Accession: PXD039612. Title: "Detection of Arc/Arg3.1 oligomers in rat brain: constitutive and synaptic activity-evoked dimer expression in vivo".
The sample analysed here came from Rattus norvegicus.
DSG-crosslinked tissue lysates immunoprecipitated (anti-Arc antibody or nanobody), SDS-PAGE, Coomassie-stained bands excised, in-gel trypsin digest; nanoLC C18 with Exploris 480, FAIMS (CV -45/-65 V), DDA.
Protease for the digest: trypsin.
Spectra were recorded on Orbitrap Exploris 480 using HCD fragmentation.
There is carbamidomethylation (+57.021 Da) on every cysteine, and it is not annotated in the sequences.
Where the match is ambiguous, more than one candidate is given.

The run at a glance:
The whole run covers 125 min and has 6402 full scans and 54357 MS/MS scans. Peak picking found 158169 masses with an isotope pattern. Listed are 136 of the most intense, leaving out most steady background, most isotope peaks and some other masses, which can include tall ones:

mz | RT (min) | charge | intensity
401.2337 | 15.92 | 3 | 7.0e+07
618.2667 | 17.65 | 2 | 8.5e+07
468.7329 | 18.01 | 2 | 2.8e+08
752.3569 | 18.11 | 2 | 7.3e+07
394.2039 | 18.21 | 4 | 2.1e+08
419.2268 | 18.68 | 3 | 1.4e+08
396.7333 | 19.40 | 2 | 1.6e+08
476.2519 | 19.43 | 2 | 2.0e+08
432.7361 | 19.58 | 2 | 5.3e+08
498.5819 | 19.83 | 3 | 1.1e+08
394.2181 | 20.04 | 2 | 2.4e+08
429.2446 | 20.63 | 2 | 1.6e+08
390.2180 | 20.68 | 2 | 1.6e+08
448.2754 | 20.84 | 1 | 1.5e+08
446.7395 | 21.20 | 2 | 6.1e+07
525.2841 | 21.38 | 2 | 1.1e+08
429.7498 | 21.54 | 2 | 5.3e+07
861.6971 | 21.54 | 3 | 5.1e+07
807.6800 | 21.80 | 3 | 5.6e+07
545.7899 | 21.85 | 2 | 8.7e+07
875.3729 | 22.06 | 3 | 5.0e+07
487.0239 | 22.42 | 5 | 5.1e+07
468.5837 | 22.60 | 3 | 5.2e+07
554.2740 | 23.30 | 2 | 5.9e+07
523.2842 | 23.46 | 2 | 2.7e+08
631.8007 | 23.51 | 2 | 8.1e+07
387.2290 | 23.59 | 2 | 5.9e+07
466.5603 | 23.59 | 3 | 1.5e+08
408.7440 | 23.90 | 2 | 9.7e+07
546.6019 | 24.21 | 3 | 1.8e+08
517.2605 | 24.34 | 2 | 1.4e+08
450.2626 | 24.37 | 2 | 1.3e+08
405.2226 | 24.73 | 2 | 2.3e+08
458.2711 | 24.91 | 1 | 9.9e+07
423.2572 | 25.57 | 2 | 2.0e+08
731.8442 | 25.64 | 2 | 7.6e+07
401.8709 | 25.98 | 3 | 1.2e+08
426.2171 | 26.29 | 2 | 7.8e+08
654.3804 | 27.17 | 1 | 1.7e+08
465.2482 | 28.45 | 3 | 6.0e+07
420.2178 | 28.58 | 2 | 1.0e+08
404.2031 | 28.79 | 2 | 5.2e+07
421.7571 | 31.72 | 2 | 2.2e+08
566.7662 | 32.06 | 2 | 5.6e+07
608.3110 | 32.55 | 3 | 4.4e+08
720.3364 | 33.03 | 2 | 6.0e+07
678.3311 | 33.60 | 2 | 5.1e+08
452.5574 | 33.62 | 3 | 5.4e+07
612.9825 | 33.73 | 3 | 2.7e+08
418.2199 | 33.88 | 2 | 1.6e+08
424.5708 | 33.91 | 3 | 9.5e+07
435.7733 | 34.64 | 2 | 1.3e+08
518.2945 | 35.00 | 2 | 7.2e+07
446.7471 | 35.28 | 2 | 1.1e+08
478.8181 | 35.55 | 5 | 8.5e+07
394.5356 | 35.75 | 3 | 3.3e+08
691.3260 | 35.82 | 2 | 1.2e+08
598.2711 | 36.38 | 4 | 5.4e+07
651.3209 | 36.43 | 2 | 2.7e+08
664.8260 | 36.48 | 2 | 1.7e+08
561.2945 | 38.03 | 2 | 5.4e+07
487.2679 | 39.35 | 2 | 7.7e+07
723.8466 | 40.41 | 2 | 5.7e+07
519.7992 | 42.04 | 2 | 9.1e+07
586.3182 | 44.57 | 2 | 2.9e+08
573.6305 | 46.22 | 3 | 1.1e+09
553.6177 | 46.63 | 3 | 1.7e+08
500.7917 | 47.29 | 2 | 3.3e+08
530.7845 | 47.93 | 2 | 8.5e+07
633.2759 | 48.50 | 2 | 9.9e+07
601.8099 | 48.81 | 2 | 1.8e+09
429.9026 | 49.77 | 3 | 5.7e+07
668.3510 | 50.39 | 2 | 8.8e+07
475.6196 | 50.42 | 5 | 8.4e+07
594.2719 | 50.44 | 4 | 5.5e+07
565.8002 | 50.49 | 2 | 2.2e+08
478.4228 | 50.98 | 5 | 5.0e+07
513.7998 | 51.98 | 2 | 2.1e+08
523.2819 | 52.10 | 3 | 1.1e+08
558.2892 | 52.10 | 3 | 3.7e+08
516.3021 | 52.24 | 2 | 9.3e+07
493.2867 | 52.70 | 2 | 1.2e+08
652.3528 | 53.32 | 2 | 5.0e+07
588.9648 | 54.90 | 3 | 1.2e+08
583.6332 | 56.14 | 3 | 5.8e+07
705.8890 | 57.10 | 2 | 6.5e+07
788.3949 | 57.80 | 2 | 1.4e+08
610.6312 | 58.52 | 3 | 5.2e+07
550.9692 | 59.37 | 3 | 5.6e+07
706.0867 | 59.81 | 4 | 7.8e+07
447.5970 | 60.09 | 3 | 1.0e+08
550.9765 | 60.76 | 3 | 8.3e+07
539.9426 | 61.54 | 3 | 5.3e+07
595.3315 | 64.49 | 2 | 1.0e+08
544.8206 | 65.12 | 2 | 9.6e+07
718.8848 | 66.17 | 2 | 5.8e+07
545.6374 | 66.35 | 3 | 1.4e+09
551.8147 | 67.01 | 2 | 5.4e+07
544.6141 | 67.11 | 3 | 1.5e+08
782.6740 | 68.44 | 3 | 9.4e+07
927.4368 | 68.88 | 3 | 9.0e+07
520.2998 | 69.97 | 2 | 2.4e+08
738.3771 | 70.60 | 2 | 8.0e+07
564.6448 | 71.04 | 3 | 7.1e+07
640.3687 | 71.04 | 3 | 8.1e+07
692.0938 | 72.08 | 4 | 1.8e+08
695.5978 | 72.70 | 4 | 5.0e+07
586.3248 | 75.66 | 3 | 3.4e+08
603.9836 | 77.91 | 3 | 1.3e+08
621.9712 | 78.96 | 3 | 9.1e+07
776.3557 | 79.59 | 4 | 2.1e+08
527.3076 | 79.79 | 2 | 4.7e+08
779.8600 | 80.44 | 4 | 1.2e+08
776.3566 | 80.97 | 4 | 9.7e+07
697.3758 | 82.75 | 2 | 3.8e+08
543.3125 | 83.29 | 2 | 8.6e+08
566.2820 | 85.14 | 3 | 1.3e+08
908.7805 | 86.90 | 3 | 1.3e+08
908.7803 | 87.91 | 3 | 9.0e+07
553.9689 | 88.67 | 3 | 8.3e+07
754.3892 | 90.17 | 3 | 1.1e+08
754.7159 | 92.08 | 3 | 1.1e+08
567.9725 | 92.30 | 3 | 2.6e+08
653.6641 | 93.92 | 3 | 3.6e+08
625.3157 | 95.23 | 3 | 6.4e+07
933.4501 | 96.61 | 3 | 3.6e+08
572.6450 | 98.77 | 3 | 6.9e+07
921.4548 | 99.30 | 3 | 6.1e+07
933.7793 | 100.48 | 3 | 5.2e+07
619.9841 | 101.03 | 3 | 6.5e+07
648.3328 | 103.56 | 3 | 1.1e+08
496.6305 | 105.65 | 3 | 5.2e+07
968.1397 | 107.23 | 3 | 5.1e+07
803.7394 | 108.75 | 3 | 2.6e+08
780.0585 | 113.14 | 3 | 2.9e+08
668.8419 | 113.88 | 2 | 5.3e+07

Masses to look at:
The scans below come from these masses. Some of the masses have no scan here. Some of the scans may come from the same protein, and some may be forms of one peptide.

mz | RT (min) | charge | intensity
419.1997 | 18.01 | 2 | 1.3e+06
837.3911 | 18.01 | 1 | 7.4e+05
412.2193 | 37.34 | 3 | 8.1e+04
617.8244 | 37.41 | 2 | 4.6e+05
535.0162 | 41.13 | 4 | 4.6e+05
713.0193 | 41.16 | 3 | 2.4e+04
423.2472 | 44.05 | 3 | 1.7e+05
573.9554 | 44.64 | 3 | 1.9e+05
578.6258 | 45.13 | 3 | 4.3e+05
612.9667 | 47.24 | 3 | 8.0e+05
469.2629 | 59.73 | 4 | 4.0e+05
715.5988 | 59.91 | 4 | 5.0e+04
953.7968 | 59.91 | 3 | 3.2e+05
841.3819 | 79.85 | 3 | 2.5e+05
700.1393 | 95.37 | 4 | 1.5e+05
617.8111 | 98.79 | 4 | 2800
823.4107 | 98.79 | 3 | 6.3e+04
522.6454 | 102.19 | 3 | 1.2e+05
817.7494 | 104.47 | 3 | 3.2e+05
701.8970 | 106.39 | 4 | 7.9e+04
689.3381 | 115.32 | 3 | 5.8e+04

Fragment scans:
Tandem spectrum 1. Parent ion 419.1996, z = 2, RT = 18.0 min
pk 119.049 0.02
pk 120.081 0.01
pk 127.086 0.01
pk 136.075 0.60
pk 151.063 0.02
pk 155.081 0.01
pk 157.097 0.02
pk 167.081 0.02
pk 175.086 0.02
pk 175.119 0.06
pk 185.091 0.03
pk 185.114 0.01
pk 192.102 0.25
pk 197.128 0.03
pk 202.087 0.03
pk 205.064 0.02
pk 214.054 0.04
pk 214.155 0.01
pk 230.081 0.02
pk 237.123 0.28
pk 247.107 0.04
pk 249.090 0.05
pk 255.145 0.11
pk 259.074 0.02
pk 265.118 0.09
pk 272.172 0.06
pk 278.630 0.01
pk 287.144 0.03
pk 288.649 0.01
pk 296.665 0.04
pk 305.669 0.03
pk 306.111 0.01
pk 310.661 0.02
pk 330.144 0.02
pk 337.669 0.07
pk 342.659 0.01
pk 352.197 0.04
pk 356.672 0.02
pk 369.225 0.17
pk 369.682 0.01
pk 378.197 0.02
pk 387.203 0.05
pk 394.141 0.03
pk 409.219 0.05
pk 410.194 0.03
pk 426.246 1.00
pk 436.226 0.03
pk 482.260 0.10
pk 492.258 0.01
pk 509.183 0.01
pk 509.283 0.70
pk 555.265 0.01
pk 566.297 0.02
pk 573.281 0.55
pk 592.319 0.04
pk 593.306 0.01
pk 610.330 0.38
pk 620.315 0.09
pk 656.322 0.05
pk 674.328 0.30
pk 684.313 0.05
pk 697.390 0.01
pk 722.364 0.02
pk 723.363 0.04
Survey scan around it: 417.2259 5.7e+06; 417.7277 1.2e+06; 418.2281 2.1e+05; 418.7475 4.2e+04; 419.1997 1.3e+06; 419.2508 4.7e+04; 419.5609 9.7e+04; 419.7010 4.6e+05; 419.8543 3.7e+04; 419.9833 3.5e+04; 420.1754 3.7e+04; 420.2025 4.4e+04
What each peak is: 175.119 [y1], 272.172 [y2], 369.225 [y3], 426.246 [y4], 573.281 [y5], 287.144 [y5++], 674.328 [y6], 337.669 [y6++], 265.118 [b2], 255.145 [y2-NH3], 352.197 [y3-NH3], 409.219 [y4-NH3], 509.283 [y5-CH4SO], 278.630 [y5-NH3++], 610.330 [y6-CH4SO], 656.322 [y6-H2O], 305.669 [y6-CH4SO++], 247.107 [b2-H2O], 394.141 [b3-H2O], 237.123 [a2], 387.203 [p-CH4SO++], 410.194 [p-H2O++], 127.086 [int(GP-CO)], 155.081 [int(GP)], 205.064 [int(M[Oxidation]G)], 249.090 [int(TM[Oxidation])], 306.111 [int(TM[Oxidation]G)], 136.075 [immonium Y]
ID: YTM[Oxidation]GPPR
Confidence: 0.99

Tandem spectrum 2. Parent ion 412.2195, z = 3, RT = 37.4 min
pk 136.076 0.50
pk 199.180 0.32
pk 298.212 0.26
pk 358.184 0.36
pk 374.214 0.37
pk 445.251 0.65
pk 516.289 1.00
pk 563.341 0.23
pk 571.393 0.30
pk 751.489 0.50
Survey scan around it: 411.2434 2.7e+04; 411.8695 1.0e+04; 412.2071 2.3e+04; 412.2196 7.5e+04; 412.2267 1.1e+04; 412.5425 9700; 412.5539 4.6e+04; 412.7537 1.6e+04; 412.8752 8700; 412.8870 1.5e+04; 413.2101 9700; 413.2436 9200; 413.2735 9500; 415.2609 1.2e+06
What each peak is: 374.214 [y3], 445.251 [y4], 516.289 [y5], 298.212 [b3], 199.180 [a2], 136.076 [immonium Y]
ID: LLAEYEAAQAR
Confidence: 0.90
Source protein: C2 calcium-dependent domain containing 4C (C2cd4c, A0ABK0LDH7)

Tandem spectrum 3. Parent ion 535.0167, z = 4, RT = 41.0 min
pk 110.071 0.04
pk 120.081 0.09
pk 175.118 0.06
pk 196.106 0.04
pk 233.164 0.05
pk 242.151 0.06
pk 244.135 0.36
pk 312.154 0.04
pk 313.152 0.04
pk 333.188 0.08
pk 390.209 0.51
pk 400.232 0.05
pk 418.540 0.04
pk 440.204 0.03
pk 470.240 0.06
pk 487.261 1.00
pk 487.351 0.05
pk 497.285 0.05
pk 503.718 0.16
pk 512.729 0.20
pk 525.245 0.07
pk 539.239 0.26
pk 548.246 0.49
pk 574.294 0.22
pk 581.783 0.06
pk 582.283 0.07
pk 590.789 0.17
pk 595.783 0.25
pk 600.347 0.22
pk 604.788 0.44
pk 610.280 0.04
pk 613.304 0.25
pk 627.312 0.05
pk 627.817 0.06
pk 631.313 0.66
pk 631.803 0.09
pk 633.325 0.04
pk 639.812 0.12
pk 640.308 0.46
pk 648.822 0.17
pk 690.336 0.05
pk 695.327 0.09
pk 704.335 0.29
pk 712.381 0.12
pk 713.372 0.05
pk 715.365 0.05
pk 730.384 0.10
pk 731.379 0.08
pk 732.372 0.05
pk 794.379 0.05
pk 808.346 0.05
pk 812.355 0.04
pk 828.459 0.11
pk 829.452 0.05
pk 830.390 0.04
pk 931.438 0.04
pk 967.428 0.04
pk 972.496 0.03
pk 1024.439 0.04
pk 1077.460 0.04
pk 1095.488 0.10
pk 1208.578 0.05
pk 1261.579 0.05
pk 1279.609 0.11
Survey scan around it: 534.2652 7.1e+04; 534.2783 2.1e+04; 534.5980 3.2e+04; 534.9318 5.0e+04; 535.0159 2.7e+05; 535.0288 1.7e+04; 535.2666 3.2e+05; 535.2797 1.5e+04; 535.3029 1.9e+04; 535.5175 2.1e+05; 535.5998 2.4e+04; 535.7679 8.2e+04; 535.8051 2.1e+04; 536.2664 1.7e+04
What each peak is: 175.118 [y1], 333.188 [y3], 390.209 [y4], 487.261 [y5], 244.135 [y5++], 574.294 [y6], 631.313 [y7], 730.384 [y8], 967.428 [b8], 1024.439 [b9], 512.729 [b9++], 1095.488 [b10], 548.246 [b10++], 1208.578 [b11], 604.788 [b11++], 1279.609 [b12], 640.308 [b12++], 704.335 [b13++], 470.240 [y5-NH3], 613.304 [y7-H2O], 712.381 [y8-H2O], 312.154 [b3-H2O], 812.355 [b7-H2O], 503.718 [b9-H2O++], 539.239 [b10-H2O++], 595.783 [b11-H2O++], 695.327 [b13-H2O++], 242.151 [int(GAL)], 313.152 [int(SPGA)], 110.071 [immonium H], 120.081 [immonium F]
ID: ESLFHSEHGALAQVGSPGASR
Confidence: 0.99
Source protein: C2 calcium-dependent domain containing 4C (C2cd4c, A0ABK0LDH7)

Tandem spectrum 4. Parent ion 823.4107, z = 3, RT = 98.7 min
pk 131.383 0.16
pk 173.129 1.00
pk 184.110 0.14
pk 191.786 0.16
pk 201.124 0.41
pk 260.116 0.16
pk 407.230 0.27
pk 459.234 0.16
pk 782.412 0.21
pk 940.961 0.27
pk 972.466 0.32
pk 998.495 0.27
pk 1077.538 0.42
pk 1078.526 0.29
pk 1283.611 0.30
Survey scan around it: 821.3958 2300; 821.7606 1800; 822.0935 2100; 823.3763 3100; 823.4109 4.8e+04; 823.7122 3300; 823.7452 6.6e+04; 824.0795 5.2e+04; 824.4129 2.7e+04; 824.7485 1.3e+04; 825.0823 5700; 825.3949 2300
What each peak is: 407.230 [y3], 782.412 [y6], 998.495 [y8], 1283.611 [y11], 972.466 [y17++], 1077.538 [y19++], 201.124 [b2], 173.129 [a2]
ID: SINPLGGFVHYGEVTN[Deamidated]DFIM[Oxidation]LK
Confidence: 0.90
Source protein: Large ribosomal subunit protein uL3 (Rpl3, P21531)

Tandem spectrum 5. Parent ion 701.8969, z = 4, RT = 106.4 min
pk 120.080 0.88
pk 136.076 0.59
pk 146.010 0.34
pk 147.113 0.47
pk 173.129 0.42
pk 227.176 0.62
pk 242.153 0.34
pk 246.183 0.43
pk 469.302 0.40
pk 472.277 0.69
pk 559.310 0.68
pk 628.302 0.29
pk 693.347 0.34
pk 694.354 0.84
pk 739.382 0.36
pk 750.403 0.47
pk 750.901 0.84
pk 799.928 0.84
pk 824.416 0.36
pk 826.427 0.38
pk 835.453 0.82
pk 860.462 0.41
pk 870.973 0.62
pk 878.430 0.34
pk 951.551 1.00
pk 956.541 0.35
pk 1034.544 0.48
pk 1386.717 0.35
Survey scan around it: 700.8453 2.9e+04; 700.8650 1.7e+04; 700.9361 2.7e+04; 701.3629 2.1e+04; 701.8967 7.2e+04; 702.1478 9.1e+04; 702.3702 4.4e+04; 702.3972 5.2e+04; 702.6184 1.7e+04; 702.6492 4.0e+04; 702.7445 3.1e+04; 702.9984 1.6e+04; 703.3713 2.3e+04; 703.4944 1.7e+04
What each peak is: 147.113 [y1], 246.183 [y2], 472.277 [y4], 559.310 [y5], 1034.544 [y9], 1386.717 [y12], 750.403 [y13++], 799.928 [y14++], 835.453 [y15++], 870.973 [y16++], 227.176 [b2], 469.302 [b4], 951.551 [b10], 120.080 [immonium F], 750.901 [y13++ 13C]
ID: LLIEPTAGVGLAAVLSQHFQTVSPEVK
Confidence: 0.99
Source protein: Serine racemase (Srr, Q76EQ0)

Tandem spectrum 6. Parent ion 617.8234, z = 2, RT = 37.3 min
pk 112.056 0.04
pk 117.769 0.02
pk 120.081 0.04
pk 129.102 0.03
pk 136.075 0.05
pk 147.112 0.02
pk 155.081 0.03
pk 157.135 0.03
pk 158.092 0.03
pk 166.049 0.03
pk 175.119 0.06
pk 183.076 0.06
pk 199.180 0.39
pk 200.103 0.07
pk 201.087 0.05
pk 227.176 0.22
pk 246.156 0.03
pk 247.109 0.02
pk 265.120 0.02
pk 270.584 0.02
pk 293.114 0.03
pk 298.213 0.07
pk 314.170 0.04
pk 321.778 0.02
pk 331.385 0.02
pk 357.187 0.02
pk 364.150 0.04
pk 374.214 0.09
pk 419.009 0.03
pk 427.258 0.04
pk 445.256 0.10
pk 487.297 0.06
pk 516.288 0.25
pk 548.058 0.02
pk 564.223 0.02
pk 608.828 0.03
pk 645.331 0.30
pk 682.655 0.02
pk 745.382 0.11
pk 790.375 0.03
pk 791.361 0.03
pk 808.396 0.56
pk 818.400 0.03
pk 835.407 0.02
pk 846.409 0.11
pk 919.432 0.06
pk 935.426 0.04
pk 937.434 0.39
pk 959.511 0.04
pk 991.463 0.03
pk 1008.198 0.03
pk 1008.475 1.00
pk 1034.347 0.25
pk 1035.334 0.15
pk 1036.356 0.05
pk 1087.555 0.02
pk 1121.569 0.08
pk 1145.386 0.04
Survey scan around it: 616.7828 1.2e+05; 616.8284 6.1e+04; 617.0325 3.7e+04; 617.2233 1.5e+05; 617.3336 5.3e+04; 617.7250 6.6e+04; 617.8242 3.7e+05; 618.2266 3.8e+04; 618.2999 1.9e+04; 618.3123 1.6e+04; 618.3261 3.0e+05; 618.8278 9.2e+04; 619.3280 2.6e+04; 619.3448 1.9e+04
Same neutral mass as scan 2, at another charge and at about the same time. Shared peaks include that scan's b3, y3, y4 and y5.
What each peak is: 175.119 [y1], 246.156 [y2], 374.214 [y3], 445.256 [y4], 516.288 [y5], 645.331 [y6], 808.396 [y7], 937.434 [y8], 1008.475 [y9], 1121.569 [y10], 227.176 [b2], 298.213 [b3], 427.258 [b4], 158.092 [y1-NH3], 357.187 [y3-NH3], 919.432 [y8-H2O], 199.180 [a2], 183.076 [int(AE-H2O)], 200.103 [int(AQ)], 201.087 [int(AE)], 265.120 [int(EY-CO)], 293.114 [int(EY)], 314.170 [int(LAE)], 364.150 [int(AEY)], 136.075 [immonium Y]
ID: LLAEYEAAQAR
Confidence: 0.99
Source protein: C2 calcium-dependent domain containing 4C (C2cd4c, A0ABK0LDH7)

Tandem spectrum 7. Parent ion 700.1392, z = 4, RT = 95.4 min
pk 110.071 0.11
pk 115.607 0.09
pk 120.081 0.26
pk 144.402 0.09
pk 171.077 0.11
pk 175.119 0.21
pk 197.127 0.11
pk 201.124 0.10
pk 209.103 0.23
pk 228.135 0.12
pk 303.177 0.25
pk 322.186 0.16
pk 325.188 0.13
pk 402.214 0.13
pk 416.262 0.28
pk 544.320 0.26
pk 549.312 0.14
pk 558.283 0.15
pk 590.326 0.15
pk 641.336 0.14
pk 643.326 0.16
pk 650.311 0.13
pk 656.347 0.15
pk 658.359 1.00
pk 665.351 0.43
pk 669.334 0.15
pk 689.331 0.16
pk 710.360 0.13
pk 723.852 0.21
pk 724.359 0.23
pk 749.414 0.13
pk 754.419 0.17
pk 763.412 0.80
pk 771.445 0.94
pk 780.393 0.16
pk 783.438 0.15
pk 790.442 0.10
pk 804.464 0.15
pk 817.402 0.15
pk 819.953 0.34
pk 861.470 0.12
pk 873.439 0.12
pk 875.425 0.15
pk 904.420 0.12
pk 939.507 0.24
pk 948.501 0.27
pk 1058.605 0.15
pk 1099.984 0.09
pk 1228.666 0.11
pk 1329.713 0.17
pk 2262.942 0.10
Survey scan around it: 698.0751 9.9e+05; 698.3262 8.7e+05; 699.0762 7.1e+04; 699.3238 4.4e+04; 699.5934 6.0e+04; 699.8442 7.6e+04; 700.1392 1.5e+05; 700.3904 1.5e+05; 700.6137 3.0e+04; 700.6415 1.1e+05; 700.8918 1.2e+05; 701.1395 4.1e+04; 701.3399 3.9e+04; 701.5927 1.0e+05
What each peak is: 175.119 [y1], 303.177 [y3], 416.262 [y4], 544.320 [y5], 658.359 [y6], 771.445 [y7], 1058.605 [y10], 209.103 [b2], 322.186 [b3], 549.312 [b5], 558.283 [b10++], 1329.713 [b12], 665.351 [b12++], 763.412 [b14++], 819.953 [b15++], 641.336 [y6-NH3], 754.419 [y7-NH3], 656.347 [b12-H2O++], 861.470 [b16-H2O++], 948.501 [b18-H2O++], 197.127 [int(PV)], 201.124 [int(SI)], 228.135 [int(LN)], 110.071 [immonium H]
ID: AHLNIQDSVHLTPVLTSSILNQIAGR
Confidence: 0.99
Source protein: Serine racemase (Srr, Q76EQ0)

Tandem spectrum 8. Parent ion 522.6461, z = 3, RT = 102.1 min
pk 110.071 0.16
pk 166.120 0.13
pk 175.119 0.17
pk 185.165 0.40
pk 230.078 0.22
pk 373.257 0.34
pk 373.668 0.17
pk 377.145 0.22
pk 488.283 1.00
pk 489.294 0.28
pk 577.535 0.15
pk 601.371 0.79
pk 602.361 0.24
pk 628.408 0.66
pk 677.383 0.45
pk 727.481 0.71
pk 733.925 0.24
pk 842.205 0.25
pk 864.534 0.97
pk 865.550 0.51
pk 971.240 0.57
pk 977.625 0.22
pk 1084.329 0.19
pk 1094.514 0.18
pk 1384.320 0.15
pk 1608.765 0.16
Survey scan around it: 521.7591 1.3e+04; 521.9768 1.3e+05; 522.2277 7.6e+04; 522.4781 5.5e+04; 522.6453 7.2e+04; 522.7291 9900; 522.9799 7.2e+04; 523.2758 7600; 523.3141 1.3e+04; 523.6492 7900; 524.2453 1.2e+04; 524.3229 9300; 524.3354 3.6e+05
What each peak is: 175.119 [y1], 628.408 [y5], 727.481 [y6], 864.534 [y7], 977.625 [y8], 677.383 [y11++], 733.925 [y12++], 185.165 [a2], 230.078 [int(DN)], 377.145 [int(DNF)], 110.071 [immonium H]
ID: VLDNFLHVLINIR
Confidence: 0.99
Source protein: Protein-serine/threonine kinase (Pdk3, A6IPZ9)

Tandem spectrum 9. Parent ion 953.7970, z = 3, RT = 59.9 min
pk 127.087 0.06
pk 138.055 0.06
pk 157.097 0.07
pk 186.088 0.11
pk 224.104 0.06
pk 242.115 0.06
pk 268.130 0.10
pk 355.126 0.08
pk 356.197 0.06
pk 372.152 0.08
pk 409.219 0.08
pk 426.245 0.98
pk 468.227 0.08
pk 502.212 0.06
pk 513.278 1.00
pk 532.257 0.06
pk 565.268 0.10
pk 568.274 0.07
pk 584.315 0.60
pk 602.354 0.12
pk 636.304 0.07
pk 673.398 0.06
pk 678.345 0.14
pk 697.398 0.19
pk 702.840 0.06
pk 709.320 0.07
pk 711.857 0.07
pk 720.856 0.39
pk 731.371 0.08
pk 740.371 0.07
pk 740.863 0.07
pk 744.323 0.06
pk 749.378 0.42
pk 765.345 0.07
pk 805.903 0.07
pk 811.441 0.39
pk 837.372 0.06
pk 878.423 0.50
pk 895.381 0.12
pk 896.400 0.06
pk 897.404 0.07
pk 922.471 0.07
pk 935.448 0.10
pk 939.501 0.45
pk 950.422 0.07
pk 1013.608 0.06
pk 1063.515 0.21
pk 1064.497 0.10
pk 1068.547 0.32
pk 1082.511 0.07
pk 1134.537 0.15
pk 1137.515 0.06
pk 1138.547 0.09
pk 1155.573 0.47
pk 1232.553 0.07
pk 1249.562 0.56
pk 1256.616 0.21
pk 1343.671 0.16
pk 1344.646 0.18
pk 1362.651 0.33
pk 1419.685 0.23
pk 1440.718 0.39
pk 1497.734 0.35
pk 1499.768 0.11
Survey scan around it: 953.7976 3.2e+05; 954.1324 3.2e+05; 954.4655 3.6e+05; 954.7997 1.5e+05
What each peak is: 426.245 [y4], 513.278 [y5], 584.315 [y6], 697.398 [y7], 811.441 [y8], 939.501 [y9], 1068.547 [y10], 1155.573 [y11], 1256.616 [y12], 1343.671 [y13], 1440.718 [y14], 720.856 [y14++], 1497.734 [y15], 805.903 [y16++], 678.345 [b7], 749.378 [b8], 878.423 [b9], 935.448 [b10], 1063.515 [b11], 1134.537 [b12], 1249.562 [b13], 1362.651 [b14], 1419.685 [b15], 409.219 [y4-NH3], 922.471 [y9-NH3], 1138.547 [y11-NH3], 711.857 [y14-H2O++], 740.371 [y15-H2O++], 740.863 [y15-NH3++], 1082.511 [y22-H2O++], 731.371 [b8-H2O], 1232.553 [b13-NH3], 1344.646 [b14-H2O], 186.088 [int(GQ)], 224.104 [int(PSG-H2O)], 242.115 [int(PSG)], 372.152 [int(EQN)], 502.212 [int(PSTSE)]
ID: LPSGPPEAEGQADLGPSTSEQNLASPGPR
Confidence: 0.98
Source protein: C2 calcium-dependent domain containing 4C (C2cd4c, A0ABK0LDH7)

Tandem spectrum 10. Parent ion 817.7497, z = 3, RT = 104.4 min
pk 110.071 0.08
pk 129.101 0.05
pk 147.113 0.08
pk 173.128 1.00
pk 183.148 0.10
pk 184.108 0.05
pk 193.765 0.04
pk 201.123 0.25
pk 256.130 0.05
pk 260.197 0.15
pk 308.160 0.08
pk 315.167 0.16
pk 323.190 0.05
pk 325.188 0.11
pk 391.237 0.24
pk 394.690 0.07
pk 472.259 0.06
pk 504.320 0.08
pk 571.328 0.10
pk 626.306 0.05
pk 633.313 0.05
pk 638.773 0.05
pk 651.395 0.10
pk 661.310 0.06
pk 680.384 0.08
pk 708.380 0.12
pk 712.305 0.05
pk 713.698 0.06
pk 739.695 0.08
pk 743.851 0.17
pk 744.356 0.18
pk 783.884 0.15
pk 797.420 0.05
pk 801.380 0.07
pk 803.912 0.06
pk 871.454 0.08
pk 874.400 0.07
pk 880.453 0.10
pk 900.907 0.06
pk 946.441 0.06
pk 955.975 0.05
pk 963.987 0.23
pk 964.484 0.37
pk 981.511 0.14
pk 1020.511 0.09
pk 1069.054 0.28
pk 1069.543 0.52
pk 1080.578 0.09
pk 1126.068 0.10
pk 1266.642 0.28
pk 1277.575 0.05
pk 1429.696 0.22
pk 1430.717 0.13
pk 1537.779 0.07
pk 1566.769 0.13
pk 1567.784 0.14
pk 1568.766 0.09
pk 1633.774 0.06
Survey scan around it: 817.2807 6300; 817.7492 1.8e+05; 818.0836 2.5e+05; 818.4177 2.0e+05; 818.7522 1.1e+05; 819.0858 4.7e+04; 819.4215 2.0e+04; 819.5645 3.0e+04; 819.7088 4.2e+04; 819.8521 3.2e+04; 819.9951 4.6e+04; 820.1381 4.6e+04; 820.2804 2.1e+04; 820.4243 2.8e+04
Against scan 4, this peptide measures about 16.98 Da lighter. The peaks in common include that scan's b2. Moved by the same mass, divided by the ion's charge: scan 4's y8 to 981.511, y11 to 1266.642, y17++ to 963.987, y19++ to 1069.054.
What each peak is: 147.113 [y1], 260.197 [y2], 391.237 [y3], 504.320 [y4], 651.395 [y5], 880.453 [y7], 981.511 [y8], 1080.578 [y9], 1266.642 [y11], 1429.696 [y12], 1566.769 [y13], 783.884 [y13++], 963.987 [y17++], 1020.511 [y18++], 1069.054 [y19++], 1126.068 [y20++], 201.123 [b2], 315.167 [b3], 129.101 [y1-H2O], 964.484 [y8-NH3], 173.128 [a2], 325.188 [int(INP)], 472.259 [int(PLGGF)], 571.328 [int(PLGGFV)], 110.071 [immonium H], 1567.784 [y13 13C]
ID: SINPLGGFVHYGEVTNDFIMLK
Confidence: 0.99
Source protein: Large ribosomal subunit protein uL3 (Rpl3, P21531)

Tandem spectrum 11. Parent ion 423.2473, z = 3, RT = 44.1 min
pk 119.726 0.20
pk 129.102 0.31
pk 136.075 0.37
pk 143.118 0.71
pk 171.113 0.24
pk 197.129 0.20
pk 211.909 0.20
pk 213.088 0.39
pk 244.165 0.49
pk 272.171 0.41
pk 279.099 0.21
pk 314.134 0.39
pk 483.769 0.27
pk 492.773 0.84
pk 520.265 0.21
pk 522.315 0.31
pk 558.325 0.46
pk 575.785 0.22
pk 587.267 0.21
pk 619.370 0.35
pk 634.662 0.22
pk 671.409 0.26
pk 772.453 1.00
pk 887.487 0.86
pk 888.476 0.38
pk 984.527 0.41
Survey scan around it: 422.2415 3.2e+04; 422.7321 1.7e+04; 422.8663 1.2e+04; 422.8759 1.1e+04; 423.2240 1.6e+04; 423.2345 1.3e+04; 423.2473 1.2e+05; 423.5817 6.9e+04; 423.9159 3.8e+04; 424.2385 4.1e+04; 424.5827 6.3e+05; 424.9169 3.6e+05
What each peak is: 244.165 [y2], 558.325 [y5], 671.409 [y6], 772.453 [y7], 887.487 [y8], 984.527 [y9], 492.773 [y9++], 171.113 [b2], 129.102 [y1-H2O], 483.769 [y9-H2O++], 143.118 [a2], 213.088 [int(PD)], 314.134 [int(PDT)]
ID: GLIPDTLEGKPK
Confidence: 0.99
Source protein: Serine racemase (Srr, Q76EQ0)

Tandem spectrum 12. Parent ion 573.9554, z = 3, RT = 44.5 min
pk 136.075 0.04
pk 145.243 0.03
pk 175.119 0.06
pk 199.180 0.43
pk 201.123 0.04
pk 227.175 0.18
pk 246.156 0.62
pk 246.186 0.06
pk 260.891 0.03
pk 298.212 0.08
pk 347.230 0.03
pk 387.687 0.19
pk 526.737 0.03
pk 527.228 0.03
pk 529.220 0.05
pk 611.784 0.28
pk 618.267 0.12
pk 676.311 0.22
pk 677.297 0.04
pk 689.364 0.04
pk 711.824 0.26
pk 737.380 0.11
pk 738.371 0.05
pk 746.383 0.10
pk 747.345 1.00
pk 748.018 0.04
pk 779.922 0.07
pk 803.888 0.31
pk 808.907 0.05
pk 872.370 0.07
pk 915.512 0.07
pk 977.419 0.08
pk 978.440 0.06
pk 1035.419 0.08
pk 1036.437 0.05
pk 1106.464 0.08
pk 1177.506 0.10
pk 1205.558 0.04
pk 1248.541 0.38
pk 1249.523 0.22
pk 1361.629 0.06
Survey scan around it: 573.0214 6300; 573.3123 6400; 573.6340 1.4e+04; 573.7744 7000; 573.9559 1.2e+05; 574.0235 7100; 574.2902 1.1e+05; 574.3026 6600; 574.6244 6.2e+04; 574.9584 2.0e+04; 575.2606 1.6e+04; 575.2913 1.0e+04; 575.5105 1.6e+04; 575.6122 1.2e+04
What each peak is: 175.119 [y1], 246.156 [y2], 618.267 [y5], 387.687 [y6++], 526.737 [y8++], 611.784 [y10++], 676.311 [y11++], 711.824 [y12++], 747.345 [y13++], 803.888 [y14++], 227.175 [b2], 298.212 [b3], 872.370 [y7-NH3], 199.180 [a2], 529.220 [int(DRPC)], 136.075 [immonium Y]
ID: LLAAEGLYDRPCDAR
Confidence: 0.99
Source protein: C2 calcium-dependent domain containing 4C (C2cd4c, A0ABK0LDH7)

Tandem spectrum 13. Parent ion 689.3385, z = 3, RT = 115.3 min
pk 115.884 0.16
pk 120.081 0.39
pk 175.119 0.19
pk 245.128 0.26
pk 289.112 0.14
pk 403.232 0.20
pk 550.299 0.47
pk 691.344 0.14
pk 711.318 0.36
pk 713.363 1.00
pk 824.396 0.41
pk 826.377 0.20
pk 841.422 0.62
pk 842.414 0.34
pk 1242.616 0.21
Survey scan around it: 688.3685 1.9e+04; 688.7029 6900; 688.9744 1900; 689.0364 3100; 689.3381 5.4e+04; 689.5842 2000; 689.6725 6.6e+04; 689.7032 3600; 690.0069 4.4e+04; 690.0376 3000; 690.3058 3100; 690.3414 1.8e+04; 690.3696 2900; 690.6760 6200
What each peak is: 175.119 [y1], 403.232 [y3], 550.299 [y4], 713.363 [y5], 841.422 [y6], 1242.616 [y10], 711.318 [b6], 824.396 [b7], 245.128 [int(PF)], 120.081 [immonium F]
ID: FGFDPFISSNIQYFLDR
Confidence: 0.90
Source protein: Protein-serine/threonine kinase (Pdk3, A6IPZ9)

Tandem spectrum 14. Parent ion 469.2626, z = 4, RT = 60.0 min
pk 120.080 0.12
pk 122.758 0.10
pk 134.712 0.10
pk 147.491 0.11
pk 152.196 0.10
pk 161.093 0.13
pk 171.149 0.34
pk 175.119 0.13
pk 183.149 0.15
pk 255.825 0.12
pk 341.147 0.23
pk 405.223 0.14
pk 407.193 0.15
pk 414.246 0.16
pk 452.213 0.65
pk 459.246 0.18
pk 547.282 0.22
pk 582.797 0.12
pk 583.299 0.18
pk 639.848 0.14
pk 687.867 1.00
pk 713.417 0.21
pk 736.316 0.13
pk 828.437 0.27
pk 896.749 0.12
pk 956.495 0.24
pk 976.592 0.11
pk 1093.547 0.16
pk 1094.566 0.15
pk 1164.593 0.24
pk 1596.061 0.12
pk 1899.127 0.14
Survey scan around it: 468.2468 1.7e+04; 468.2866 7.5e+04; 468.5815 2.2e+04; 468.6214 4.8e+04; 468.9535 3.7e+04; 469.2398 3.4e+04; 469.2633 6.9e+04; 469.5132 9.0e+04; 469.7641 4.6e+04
What each peak is: no ion series assigned
ID: unassigned

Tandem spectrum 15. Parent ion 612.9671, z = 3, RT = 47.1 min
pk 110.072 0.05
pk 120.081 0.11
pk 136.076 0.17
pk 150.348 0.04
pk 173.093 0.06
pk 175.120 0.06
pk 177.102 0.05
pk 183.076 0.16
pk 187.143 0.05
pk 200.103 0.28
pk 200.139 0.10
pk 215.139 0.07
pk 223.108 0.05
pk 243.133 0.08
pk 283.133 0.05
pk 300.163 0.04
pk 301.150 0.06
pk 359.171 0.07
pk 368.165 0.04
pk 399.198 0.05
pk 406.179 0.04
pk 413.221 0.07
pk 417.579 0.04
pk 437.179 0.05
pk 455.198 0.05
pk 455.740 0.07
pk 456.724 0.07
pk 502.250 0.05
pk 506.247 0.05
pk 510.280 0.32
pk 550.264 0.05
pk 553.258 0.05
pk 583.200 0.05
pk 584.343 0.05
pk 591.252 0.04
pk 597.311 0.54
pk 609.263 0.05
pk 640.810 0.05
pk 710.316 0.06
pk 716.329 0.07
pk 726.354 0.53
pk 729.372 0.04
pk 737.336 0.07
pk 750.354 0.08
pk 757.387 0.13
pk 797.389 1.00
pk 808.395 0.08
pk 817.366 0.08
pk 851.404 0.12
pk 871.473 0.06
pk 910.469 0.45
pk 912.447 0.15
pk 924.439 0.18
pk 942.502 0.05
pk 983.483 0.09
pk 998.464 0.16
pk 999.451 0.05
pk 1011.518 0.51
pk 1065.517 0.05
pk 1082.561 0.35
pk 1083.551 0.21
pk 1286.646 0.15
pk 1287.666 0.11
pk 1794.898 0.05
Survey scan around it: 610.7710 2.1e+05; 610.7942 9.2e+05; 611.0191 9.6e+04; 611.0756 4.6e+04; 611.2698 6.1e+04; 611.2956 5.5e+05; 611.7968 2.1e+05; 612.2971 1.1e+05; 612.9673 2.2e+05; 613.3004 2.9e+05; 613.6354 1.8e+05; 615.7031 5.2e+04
What each peak is: 175.120 [y1], 413.221 [y3], 510.280 [y4], 597.311 [y5], 726.354 [y6], 797.389 [y7], 399.198 [y7++], 910.469 [y8], 455.740 [y8++], 1011.518 [y9], 1082.561 [y10], 1286.646 [y12], 200.103 [b2], 301.150 [b3], 1065.517 [y10-NH3], 183.076 [b2-NH3], 737.336 [b7-H2O], 173.093 [int(AT)], 187.143 [int(TL-CO)], 215.139 [int(TL)], 110.072 [immonium H], 120.081 [immonium F], 136.076 [immonium Y]
ID: AQTSYGFATLAESPHTR
Confidence: 0.99
Source protein: C2 calcium-dependent domain containing 4C (C2cd4c, A0ABK0LDH7)

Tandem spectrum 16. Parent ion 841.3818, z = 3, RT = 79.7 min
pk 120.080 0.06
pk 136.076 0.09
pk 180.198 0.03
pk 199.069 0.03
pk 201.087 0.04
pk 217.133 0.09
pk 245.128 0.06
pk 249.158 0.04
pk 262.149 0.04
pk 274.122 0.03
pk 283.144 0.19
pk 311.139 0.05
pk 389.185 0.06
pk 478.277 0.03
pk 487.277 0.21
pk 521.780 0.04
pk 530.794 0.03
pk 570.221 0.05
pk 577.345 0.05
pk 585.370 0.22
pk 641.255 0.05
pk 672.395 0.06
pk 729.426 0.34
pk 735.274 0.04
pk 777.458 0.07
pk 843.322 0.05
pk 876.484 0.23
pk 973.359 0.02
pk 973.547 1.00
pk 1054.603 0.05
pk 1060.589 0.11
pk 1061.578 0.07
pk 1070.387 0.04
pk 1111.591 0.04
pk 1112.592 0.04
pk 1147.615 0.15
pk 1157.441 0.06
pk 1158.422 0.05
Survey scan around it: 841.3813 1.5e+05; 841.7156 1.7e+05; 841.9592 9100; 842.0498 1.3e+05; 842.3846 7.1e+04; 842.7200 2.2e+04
What each peak is: 262.149 [y2], 585.370 [y5], 672.395 [y6], 729.426 [y7], 876.484 [y8], 973.547 [y9], 487.277 [y9++], 1060.589 [y10], 530.794 [y10++], 1147.615 [y11], 311.139 [b2], 641.255 [b6], 843.322 [b8], 245.128 [y2-NH3], 478.277 [y9-H2O++], 521.780 [y10-H2O++], 1070.387 [b11-H2O], 1157.441 [b12-H2O], 283.144 [a2], 201.087 [int(AE)], 389.185 [int(SPFG)], 120.080 [immonium F], 136.076 [immonium Y]
ID: YFSGGESDTGSSAESSPFGSPLLSR
Confidence: 0.90
Source protein: C2 calcium-dependent domain containing 4C (C2cd4c, A0ABK0LDH7)

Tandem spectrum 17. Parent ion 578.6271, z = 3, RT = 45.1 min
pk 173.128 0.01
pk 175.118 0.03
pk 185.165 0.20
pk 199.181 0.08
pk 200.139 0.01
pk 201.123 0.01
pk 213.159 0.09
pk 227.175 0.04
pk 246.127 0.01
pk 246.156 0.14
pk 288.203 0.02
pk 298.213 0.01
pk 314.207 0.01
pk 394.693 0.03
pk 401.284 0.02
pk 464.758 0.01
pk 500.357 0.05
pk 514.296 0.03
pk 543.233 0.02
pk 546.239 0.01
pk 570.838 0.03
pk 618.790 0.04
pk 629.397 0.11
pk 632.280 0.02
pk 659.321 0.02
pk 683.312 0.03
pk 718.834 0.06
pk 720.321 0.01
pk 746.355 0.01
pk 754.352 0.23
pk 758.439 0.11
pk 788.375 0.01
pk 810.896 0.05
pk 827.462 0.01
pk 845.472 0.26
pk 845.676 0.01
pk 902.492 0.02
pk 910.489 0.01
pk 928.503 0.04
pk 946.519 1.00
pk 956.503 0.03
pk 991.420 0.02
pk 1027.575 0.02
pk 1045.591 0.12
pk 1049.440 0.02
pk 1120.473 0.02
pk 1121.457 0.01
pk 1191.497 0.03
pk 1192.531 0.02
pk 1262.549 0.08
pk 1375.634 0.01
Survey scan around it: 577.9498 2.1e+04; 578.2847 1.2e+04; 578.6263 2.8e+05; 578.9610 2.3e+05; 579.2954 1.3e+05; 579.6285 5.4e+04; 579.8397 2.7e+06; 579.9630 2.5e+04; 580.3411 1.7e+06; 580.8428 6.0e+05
What each peak is: no ion series assigned
ID: unknown

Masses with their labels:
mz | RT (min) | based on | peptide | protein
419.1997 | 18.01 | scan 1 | YTM[Oxidation]GPPR | -
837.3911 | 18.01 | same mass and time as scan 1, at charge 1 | YTM[Oxidation]GPPR | -
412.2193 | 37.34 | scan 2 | LLAEYEAAQAR | C2cd4c
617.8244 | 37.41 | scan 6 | LLAEYEAAQAR | C2cd4c
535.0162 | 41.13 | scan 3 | ESLFHSEHGALAQVGSPGASR | C2cd4c
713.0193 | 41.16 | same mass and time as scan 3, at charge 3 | ESLFHSEHGALAQVGSPGASR | C2cd4c
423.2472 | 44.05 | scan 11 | GLIPDTLEGKPK | Srr
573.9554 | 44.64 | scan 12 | LLAAEGLYDRPCDAR | C2cd4c
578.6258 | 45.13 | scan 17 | not assigned | -
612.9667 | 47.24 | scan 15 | AQTSYGFATLAESPHTR | C2cd4c
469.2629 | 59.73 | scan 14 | not assigned | -
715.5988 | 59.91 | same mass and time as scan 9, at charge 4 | LPSGPPEAEGQADLGPSTSEQNLASPGPR | C2cd4c
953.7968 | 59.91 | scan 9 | LPSGPPEAEGQADLGPSTSEQNLASPGPR | C2cd4c
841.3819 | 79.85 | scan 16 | YFSGGESDTGSSAESSPFGSPLLSR | C2cd4c
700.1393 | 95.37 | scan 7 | AHLNIQDSVHLTPVLTSSILNQIAGR | Srr
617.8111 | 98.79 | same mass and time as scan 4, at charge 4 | SINPLGGFVHYGEVTN[Deamidated]DFIM[Oxidation]LK | Rpl3
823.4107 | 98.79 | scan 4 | SINPLGGFVHYGEVTN[Deamidated]DFIM[Oxidation]LK | Rpl3
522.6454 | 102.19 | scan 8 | VLDNFLHVLINIR | Pdk3
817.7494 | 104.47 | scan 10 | SINPLGGFVHYGEVTNDFIMLK | Rpl3
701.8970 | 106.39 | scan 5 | LLIEPTAGVGLAAVLSQHFQTVSPEVK | Srr
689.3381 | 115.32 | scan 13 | FGFDPFISSNIQYFLDR | Pdk3

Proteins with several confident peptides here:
- Scans 2, 3, 6, 9, 12, 15 and 16: 6 peptides of C2 calcium-dependent domain containing 4C (C2cd4c, A0ABK0LDH7). These scans cover residues 56-84, 144-160, 163-183, 210-234, 312-322 and 327-341 of its 422 residues.
- Scans 5, 7 and 11: 3 peptides of Serine racemase (Srr, Q76EQ0). These scans cover residues 15-40, 66-77 and 280-306 of its 333 residues.
- Scans 8 and 13: 2 peptides of Protein-serine/threonine kinase (Pdk3, A6IPZ9). These scans cover residues 104-116 and 137-153 of its 415 residues.